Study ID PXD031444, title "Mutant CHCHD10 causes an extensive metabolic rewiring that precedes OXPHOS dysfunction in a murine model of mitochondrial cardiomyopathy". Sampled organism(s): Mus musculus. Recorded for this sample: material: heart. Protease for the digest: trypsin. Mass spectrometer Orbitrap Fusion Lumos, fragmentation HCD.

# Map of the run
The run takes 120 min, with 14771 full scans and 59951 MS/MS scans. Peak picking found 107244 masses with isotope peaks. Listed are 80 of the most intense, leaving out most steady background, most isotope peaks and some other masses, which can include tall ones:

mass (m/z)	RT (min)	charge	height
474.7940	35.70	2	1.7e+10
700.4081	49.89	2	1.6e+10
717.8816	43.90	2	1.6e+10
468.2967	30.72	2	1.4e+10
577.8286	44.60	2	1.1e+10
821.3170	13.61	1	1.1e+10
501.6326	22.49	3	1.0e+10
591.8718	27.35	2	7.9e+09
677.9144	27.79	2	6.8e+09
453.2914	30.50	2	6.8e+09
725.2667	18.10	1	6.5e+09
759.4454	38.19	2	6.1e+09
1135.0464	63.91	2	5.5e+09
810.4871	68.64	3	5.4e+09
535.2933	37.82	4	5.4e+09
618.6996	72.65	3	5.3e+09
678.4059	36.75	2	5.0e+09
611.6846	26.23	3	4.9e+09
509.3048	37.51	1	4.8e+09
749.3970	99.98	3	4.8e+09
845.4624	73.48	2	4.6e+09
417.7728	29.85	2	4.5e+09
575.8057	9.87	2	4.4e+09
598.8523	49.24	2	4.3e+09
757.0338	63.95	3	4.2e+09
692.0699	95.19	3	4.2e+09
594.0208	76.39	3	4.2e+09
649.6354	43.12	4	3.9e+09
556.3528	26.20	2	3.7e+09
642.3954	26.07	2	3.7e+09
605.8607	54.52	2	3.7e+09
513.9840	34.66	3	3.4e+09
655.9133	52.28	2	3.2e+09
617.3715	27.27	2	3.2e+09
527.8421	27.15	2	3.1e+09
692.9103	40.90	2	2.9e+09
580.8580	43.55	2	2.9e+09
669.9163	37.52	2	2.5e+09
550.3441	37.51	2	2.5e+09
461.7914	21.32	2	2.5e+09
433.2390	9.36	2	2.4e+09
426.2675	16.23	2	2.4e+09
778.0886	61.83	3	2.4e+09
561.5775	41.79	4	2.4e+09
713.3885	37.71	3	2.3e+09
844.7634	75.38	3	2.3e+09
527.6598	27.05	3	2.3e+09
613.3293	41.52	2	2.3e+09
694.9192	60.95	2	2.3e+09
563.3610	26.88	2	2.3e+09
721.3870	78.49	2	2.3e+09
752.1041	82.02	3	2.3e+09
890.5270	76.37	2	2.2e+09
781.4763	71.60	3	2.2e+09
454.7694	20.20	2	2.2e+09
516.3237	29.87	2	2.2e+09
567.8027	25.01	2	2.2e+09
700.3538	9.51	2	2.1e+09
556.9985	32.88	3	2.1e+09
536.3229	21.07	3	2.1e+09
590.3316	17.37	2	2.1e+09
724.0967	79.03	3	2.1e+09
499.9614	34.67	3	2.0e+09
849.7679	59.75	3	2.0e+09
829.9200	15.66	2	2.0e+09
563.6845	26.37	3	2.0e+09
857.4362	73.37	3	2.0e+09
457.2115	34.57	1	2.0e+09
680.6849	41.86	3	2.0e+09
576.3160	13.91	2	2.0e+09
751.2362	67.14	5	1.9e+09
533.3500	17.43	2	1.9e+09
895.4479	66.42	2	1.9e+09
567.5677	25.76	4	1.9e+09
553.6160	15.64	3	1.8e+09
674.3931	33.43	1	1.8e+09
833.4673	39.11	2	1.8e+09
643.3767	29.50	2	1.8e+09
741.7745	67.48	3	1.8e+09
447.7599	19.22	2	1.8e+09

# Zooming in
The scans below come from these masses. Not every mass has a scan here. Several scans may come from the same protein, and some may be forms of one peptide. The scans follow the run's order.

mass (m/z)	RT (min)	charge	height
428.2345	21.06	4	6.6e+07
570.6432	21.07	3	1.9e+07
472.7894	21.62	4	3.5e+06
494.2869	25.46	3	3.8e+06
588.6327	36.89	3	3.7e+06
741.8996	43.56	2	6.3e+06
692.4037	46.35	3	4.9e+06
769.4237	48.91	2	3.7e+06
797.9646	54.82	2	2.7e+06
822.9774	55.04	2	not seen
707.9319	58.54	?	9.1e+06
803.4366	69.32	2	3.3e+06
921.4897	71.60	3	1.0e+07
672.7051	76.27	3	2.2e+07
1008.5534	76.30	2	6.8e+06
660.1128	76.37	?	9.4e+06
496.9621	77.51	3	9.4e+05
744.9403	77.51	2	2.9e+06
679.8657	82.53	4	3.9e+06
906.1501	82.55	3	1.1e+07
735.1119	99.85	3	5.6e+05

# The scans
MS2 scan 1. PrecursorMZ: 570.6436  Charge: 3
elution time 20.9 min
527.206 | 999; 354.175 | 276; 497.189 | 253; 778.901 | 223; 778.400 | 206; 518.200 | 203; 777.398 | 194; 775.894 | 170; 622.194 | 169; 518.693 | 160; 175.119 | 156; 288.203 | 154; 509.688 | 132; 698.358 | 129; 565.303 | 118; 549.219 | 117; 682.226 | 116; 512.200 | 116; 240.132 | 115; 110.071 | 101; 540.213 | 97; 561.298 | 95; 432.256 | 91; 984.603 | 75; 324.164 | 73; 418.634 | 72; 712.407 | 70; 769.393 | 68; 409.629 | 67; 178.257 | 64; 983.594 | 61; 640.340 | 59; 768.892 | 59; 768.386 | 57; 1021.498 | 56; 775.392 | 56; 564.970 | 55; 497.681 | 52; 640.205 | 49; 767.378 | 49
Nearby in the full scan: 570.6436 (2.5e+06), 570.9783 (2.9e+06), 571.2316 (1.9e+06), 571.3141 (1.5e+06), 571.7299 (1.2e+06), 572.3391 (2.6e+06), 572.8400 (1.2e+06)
Top candidate: (tmtpro)-LRDWHHEVSAR
Estimated probability: 90%
What each peak is:
175.119,y1
698.358,y6
110.071,immonium H
561.298,y5
432.256,y4
1021.498,y8
564.970,p-NH3 3+

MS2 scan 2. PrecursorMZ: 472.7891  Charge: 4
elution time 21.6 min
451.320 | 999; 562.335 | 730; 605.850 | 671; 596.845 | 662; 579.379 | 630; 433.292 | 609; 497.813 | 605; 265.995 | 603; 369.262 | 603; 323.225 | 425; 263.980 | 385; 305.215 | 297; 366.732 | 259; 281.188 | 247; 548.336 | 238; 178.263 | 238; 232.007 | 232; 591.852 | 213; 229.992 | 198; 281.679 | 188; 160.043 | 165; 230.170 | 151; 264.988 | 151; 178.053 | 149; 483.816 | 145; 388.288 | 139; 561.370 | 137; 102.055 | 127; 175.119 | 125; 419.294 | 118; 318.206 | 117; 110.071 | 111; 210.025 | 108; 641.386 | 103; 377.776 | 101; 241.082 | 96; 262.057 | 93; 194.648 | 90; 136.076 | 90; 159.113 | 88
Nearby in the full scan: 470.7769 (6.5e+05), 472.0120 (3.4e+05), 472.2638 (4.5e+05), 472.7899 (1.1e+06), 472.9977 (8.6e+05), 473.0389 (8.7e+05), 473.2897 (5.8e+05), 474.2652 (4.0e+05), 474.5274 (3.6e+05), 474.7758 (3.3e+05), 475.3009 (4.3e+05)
Top candidate: (tmtpro)-K(tmtpro)QEESVQK(tmtpro)
Estimated probability: 99%
What each peak is:
451.320,y1
562.335,b4 2+
605.850,b5 2+
596.845,b5-H2O 2+
579.379,y2
433.292,b2 2+
497.813,b3 2+
369.262,b1 2+
305.215,cleaved tag
281.679,y2-NH3 2+
561.370,y2-H2O
102.055,immonium E

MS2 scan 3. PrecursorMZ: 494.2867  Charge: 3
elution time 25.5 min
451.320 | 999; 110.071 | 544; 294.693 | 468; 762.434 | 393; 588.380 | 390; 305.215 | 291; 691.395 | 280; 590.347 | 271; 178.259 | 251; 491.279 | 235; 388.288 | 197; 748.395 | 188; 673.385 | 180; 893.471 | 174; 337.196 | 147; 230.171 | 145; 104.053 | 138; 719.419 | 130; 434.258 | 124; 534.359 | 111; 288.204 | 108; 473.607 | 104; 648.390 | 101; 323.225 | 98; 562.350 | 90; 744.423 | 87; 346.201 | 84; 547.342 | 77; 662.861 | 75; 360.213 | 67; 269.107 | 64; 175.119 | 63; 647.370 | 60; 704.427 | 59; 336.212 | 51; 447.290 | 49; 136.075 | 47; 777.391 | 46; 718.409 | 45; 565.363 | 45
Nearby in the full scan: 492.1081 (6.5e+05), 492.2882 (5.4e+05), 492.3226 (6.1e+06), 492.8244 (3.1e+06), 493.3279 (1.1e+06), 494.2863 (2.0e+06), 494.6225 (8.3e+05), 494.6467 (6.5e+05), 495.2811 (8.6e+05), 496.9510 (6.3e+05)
Top candidate: (tmtpro)-EGVTAMHK(tmtpro)
Estimated probability: 99%
What each peak is:
451.320,y1
110.071,immonium H
294.693,y2 2+
762.434,b5
588.380,y2
305.215,cleaved tag
691.395,b4
590.347,b3
491.279,b2
673.385,b4-H2O
893.471,b6
104.053,immonium M
719.419,y3
434.258,b1
562.350,a3
744.423,b5-H2O
360.213,y3 2+
269.107,internal MH

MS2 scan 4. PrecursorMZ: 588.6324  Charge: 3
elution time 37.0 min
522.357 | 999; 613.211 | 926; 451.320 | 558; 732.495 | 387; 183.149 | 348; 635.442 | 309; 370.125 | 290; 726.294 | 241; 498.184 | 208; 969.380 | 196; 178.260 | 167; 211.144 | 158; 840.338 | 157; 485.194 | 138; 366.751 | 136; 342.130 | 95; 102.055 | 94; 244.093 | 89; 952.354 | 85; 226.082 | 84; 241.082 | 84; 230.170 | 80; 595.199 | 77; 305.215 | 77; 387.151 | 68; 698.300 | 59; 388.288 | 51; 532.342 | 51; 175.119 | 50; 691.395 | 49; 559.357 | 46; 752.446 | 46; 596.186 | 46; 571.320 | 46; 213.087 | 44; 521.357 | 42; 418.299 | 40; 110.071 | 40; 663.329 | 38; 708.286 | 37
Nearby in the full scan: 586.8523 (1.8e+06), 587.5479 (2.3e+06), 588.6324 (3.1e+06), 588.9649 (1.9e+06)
Top candidate: not identified

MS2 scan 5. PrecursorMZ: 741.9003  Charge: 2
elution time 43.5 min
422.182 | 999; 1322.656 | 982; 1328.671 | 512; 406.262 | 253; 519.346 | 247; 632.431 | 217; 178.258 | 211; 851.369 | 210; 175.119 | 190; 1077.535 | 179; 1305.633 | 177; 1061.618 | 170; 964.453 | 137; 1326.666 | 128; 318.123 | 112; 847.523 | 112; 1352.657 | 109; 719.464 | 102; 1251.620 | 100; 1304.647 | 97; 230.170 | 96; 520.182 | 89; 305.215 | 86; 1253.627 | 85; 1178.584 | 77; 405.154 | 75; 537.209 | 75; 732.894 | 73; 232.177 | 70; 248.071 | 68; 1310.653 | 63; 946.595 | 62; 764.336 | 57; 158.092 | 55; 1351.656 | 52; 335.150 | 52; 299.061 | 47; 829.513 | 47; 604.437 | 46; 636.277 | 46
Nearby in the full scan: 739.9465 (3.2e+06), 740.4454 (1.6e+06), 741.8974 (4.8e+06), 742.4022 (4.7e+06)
Top candidate: (tmtpro)-TLISQVDSC(cam)R
Estimated probability: 99%
What each peak is:
422.182,y3
406.262,b1
519.346,b2
632.431,b3
851.369,y7
175.119,y1
1077.535,y9
1061.618,b7
964.453,y8
318.123,y2-NH3
847.523,b5
719.464,b4
520.182,y4-NH3
305.215,cleaved tag
405.154,y3-NH3
537.209,y4
732.894,p-H2O 2+
248.071,internal SC(cam)
946.595,b6
764.336,y6
158.092,y1-NH3
335.150,y2
829.513,b5-H2O
604.437,a3
636.277,y5

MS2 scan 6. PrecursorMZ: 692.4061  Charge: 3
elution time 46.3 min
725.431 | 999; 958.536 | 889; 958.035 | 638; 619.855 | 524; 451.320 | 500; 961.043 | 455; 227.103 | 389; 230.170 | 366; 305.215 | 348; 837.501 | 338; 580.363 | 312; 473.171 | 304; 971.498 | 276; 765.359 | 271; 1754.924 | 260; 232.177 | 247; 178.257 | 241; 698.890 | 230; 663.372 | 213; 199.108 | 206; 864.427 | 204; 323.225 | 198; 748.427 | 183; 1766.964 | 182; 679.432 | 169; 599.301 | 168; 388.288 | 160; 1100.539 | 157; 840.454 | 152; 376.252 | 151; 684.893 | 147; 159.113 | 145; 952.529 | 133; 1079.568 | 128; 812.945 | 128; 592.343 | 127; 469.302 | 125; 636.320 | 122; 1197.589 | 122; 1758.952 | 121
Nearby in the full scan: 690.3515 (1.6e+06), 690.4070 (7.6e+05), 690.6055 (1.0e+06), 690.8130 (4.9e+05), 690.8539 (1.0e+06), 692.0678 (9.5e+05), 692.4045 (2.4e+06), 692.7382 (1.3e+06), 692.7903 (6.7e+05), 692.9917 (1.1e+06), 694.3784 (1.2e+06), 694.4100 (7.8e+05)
Top candidate: (tmtpro)-AK(tmtpro)EWDSAVEK(tmtpro)
Estimated probability: 99%
What each peak is:
619.855,b5 2+
451.320,y1
305.215,cleaved tag
837.501,y5
580.363,y2
698.890,b7 2+
663.372,b6 2+
748.427,b8 2+
679.432,y3
376.252,b1
952.529,y6
812.945,b9 2+
469.302,b3 2+

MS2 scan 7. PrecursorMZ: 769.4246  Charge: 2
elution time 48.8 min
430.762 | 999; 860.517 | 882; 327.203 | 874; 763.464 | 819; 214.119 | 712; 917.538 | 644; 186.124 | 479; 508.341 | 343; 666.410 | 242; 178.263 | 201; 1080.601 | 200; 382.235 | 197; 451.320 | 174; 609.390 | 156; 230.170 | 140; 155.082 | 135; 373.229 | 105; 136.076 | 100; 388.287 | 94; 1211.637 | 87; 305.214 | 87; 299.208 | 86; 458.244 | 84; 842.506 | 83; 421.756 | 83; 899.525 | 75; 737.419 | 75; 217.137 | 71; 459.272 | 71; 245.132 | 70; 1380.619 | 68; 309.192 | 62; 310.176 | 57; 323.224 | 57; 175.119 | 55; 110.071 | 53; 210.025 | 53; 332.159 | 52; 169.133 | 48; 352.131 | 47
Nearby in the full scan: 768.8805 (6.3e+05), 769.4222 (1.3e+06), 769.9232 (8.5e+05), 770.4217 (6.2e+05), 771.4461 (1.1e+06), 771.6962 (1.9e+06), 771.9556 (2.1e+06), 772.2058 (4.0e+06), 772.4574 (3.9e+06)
Top candidate: NVLMYGPPGTGK(tmtpro)
Estimated probability: 99%
What each peak is:
430.762,y6 2+
860.517,y6
327.203,b3
763.464,y5
214.119,b2
917.538,y7
186.124,a2
508.341,y2
666.410,y4
1080.601,y8
451.320,y1
609.390,y3
155.082,internal GP
136.076,immonium Y
1211.637,y9
305.214,cleaved tag
299.208,a3
458.244,b4
842.506,y6-H2O
421.756,y6-H2O 2+
899.525,y7-H2O
217.137,internal LM-CO
459.272,y7 2+
245.132,internal LM
309.192,b3-H2O
310.176,b3-NH3
352.131,internal MYG

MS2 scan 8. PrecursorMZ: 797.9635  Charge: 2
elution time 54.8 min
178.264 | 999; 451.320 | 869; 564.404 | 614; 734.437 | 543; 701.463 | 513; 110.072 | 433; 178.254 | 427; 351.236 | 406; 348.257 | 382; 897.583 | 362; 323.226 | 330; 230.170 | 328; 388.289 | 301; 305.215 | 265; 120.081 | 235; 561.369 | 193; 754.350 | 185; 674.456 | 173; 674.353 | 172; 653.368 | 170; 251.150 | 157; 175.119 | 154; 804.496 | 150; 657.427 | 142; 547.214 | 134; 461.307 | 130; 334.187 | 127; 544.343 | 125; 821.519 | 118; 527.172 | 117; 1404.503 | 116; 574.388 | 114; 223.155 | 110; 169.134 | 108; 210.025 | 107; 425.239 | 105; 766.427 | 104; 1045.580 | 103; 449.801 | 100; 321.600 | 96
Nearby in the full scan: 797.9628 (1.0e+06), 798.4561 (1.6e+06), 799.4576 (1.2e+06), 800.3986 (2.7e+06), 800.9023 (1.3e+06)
Top candidate: no reliable match

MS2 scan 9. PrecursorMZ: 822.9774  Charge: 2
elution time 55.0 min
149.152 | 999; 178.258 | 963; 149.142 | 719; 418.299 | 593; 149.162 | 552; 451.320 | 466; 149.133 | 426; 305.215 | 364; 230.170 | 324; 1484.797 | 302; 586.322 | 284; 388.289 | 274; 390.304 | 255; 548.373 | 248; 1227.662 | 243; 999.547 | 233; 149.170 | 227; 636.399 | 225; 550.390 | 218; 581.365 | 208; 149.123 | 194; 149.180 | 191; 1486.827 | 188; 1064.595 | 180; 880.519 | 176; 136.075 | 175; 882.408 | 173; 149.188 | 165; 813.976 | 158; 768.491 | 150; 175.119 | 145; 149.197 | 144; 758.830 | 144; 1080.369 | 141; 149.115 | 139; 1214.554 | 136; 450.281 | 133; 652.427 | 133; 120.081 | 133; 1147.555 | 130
Top candidate: (tmtpro)-LYGLEEGQK(tmtpro)
Estimated probability: 98%
What each peak is:
418.299,b1
451.320,y1
305.215,cleaved tag
390.304,a1
1227.662,y8
636.399,y3
581.365,b2
1064.595,y7
880.519,b5
136.075,immonium Y
813.976,p-H2O 2+

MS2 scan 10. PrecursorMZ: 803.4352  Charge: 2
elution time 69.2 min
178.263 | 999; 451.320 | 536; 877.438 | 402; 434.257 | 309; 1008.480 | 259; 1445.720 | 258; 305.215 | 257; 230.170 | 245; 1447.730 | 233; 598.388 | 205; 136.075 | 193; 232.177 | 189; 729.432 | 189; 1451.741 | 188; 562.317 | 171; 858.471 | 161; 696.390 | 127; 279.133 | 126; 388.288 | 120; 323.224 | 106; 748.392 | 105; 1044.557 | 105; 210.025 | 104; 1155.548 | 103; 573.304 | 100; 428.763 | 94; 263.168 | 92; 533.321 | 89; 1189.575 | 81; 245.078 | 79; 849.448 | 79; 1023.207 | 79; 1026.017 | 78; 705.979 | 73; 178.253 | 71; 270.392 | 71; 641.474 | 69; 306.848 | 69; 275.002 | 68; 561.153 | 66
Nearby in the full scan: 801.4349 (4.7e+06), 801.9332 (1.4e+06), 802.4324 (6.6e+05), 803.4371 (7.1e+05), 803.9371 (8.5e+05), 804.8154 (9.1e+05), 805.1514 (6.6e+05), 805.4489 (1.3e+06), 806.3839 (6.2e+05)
Top candidate: (tmtpro)-EQWEMFK(tmtpro)
Estimated probability: 99%
What each peak is:
451.320,y1
877.438,b4
434.257,b1
1008.480,b5
305.215,cleaved tag
598.388,y2
729.432,y3
562.317,b2
858.471,y4
748.392,b3
1044.557,y5
1155.548,b6
849.448,a4

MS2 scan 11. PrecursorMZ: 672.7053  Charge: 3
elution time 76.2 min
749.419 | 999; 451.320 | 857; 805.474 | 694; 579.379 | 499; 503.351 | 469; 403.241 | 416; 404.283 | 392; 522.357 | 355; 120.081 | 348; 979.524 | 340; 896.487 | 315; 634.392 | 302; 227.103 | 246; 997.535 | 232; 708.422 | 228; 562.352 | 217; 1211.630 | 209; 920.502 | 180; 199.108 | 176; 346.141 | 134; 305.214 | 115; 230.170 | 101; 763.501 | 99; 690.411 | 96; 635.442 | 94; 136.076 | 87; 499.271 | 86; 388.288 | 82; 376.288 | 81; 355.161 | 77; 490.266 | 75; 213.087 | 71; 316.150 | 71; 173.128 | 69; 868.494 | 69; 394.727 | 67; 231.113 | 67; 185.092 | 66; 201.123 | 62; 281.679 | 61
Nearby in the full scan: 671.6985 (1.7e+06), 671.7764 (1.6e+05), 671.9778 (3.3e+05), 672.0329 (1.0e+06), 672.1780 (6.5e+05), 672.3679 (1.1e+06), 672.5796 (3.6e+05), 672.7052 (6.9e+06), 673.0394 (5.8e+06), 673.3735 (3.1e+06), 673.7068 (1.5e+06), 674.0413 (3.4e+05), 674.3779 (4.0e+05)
Top candidate: (tmtpro)-VVMDFTVDPEQK(tmtpro)
Estimated probability: 99%
What each peak is:
749.419,b4
451.320,y1
805.474,y4
579.379,y2
503.351,b2
403.241,y4 2+
404.283,b1
120.081,immonium F
979.524,b6-H2O
896.487,b5
634.392,b3
227.103,internal PE
997.535,b6
708.422,y3
562.352,y2-NH3
1211.630,b8
920.502,y5
199.108,internal PE-CO
346.141,internal VMD
305.214,cleaved tag
690.411,y3-H2O
376.288,a1
355.161,internal PEQ
213.087,internal DP
316.150,internal TVD
173.128,internal TV-CO
868.494,a5
394.727,y4-NH3 2+
185.092,internal DP-CO
201.123,internal TV
281.679,y2-NH3 2+

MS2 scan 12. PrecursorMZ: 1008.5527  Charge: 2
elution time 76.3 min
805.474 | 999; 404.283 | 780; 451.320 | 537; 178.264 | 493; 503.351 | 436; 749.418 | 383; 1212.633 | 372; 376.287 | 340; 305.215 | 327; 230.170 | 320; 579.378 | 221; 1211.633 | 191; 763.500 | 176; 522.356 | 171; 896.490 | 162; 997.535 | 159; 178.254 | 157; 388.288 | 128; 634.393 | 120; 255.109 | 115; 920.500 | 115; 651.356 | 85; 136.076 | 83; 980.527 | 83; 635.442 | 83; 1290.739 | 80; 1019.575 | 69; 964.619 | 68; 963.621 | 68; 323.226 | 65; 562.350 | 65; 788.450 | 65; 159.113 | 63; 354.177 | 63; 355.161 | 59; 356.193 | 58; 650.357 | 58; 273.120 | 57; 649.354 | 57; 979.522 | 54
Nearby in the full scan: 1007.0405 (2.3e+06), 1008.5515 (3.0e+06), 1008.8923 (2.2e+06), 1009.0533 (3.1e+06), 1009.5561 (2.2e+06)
The same neutral mass as scan 11, at another charge and at about the same time. The peaks in common include scan 11's b4, b5, b6, b8, y1, y2, y4 and y5.
Top candidate: (tmtpro)-VVMDFTVDPEQK(tmtpro)
Estimated probability: 99%
What each peak is:
805.474,y4
404.283,b1
451.320,y1
503.351,b2
749.418,b4
376.287,a1
305.215,cleaved tag
579.378,y2
1211.633,b8
896.490,b5
997.535,b6
634.393,b3
920.500,y5
1019.575,y6
562.350,y2-NH3
788.450,y4-NH3
355.161,internal PEQ
979.522,b6-H2O

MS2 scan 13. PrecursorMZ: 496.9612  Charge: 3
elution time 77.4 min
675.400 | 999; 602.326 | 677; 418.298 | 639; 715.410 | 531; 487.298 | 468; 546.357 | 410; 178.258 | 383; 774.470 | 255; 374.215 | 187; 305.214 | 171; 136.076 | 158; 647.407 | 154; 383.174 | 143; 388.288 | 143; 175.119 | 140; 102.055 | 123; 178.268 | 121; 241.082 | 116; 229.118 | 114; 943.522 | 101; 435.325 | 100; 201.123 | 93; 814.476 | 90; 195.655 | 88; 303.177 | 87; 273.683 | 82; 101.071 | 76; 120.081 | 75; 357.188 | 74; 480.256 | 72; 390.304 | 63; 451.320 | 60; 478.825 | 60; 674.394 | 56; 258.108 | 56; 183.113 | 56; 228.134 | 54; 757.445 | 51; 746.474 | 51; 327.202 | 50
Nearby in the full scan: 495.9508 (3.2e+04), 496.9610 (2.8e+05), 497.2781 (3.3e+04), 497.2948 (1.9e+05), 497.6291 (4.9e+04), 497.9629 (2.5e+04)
Top candidate: (tmtpro)-IQEVIDLAQR
Estimated probability: 99%
What each peak is:
675.400,b3
602.326,y5
418.298,b1
715.410,y6
487.298,y4
546.357,b2
774.470,b4
374.215,y3
305.214,cleaved tag
647.407,a3
175.119,y1
102.055,immonium E
229.118,internal EV
943.522,y8
201.123,internal EV-CO
814.476,y7
303.177,y2
101.071,immonium Q
357.188,y3-NH3
390.304,a1
258.108,internal QE
757.445,b4-NH3
746.474,a4

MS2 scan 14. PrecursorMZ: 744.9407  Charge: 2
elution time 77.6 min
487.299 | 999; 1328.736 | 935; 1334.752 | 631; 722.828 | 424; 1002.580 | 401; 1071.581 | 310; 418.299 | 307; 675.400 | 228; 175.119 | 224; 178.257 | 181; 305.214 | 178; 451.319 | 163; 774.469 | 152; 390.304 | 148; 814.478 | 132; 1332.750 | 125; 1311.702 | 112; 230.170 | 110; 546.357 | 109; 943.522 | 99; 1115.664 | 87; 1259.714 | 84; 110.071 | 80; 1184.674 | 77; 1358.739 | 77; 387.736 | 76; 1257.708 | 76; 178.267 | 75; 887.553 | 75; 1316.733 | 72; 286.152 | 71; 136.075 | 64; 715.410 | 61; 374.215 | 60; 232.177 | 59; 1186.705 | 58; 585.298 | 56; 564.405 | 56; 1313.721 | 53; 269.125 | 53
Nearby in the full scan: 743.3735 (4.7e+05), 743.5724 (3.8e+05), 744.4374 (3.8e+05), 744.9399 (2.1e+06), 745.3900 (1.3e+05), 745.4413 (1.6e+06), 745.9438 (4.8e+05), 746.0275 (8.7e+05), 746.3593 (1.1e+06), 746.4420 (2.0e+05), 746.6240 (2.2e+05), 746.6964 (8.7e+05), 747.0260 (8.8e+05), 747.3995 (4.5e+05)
Same neutral mass as scan 13, in a different charge state and at about the same time. Shared peaks include that scan's b3, b4, y1, y3, y4, y6, y7 and y8.
Top candidate: (tmtpro)-IQEVIDLAQR
Estimated probability: 99%
What each peak is:
487.299,y4
1002.580,b6
1071.581,y9
418.299,b1
675.400,b3
175.119,y1
305.214,cleaved tag
774.469,b4
390.304,a1
814.478,y7
546.357,b2
943.522,y8
1115.664,b7
887.553,b5
286.152,y2-NH3
715.410,y6
374.215,y3
1186.705,b8
585.298,y5-NH3

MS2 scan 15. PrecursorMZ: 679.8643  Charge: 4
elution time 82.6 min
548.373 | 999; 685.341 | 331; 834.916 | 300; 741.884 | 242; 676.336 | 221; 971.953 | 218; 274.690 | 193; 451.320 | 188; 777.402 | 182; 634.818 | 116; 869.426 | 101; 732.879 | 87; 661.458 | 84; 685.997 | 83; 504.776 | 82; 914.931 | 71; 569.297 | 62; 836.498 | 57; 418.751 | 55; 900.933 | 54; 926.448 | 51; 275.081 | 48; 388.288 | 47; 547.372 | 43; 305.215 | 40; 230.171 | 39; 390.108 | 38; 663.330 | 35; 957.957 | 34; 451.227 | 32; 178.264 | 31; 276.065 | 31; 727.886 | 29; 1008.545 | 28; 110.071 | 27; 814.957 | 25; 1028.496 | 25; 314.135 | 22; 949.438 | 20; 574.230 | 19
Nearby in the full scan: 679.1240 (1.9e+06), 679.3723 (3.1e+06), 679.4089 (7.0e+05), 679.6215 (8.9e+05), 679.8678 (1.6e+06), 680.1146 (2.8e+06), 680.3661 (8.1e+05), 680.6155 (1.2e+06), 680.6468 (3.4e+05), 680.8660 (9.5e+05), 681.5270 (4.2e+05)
Top candidate: (tmtpro)-RFLDGDEMTLADC(cam)NLLPK(tmtpro)
Estimated probability: 99%
What each peak is:
548.373,y2
685.341,b9 2+
834.916,b12 2+
741.884,b10 2+
676.336,b9-H2O 2+
971.953,b14 2+
274.690,y2 2+
451.320,y1
777.402,b11 2+
634.818,b8 2+
732.879,b10-H2O 2+
661.458,y3
504.776,b6 2+
914.931,b13 2+
569.297,b7 2+
836.498,b4
418.751,b4 2+
275.081,internal C(cam)N
305.215,cleaved tag
390.108,internal DC(cam)N
276.065,internal DC(cam)
1008.545,b6
1028.496,b15 2+

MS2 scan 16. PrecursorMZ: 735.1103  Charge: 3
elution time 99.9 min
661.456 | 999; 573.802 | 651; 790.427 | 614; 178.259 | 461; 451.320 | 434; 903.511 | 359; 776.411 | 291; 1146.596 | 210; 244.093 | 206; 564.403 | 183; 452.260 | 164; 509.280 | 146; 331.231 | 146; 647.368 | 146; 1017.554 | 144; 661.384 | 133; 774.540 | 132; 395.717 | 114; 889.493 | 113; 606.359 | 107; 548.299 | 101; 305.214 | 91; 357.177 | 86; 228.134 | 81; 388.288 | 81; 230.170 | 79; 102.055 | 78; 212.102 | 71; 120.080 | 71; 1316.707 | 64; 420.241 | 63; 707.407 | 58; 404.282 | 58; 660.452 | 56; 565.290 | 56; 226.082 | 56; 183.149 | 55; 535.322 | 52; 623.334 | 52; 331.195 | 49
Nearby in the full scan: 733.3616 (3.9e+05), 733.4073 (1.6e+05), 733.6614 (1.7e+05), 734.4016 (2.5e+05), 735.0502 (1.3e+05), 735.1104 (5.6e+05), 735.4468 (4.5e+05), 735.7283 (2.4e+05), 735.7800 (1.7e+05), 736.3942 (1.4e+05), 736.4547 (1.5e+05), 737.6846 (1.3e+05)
Top candidate: (tmtpro)-NELELNEVALLPLK(tmtpro)
Estimated probability: 99%
What each peak is:
661.456,y3
790.427,b4
451.320,y1
903.511,b5
1146.596,b7
244.093,internal NE
564.403,y2
331.231,y3 2+
1017.554,b6
661.384,b3
774.540,y4
548.299,b2
305.214,cleaved tag
357.177,internal ELN
228.134,internal LN
102.055,immonium E
1316.707,b9
226.082,internal NE-H2O

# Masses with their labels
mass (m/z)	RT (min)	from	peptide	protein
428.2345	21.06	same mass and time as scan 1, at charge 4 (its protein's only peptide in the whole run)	(tmtpro)-LRDWHHEVSAR	Pdlim5 (or a close relative) (rests on one peptide)
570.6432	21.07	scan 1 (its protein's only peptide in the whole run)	(tmtpro)-LRDWHHEVSAR	Pdlim5 (or a close relative) (rests on one peptide)
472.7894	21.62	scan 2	(tmtpro)-K(tmtpro)QEESVQK(tmtpro)	Atad3a
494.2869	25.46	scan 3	(tmtpro)-EGVTAMHK(tmtpro)	Atad3a
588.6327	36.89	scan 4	unknown	-
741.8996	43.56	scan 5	(tmtpro)-TLISQVDSC(cam)R	Ccdc141
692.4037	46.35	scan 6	(tmtpro)-AK(tmtpro)EWDSAVEK(tmtpro)	Ccdc141
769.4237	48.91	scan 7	NVLMYGPPGTGK(tmtpro)	Atad3a
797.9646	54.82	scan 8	unknown	-
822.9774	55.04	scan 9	(tmtpro)-LYGLEEGQK(tmtpro)	Ccdc141
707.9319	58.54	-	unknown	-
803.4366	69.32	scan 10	(tmtpro)-EQWEMFK(tmtpro)	Ccdc141
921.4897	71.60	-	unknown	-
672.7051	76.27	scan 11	(tmtpro)-VVMDFTVDPEQK(tmtpro)	Ptcd3
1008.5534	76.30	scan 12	(tmtpro)-VVMDFTVDPEQK(tmtpro)	Ptcd3
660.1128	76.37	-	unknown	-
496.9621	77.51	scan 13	(tmtpro)-IQEVIDLAQR	Ccdc141
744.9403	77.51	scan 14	(tmtpro)-IQEVIDLAQR	Ccdc141
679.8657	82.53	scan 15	(tmtpro)-RFLDGDEMTLADC(cam)NLLPK(tmtpro)	Clic4
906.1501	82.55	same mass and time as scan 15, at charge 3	(tmtpro)-RFLDGDEMTLADC(cam)NLLPK(tmtpro)	Clic4
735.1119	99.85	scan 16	(tmtpro)-NELELNEVALLPLK(tmtpro)	Ccdc141

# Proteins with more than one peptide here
- Scans 2, 3 and 7: 3 peptides of ATPase family AAA domain-containing protein 3A (Atad3a, Q925I1). These scans cover residues 157-164, 346-357 and 386-393 of its 591 residues.
- Scans 5, 6, 9, 10, 13, 14 and 16: 6 peptides of Coiled-coil domain-containing protein 141 (Ccdc141, E9Q8Q6). These scans cover residues 298-307, 413-422, 526-539, 682-688 and 1070-1088 of its 1531 residues.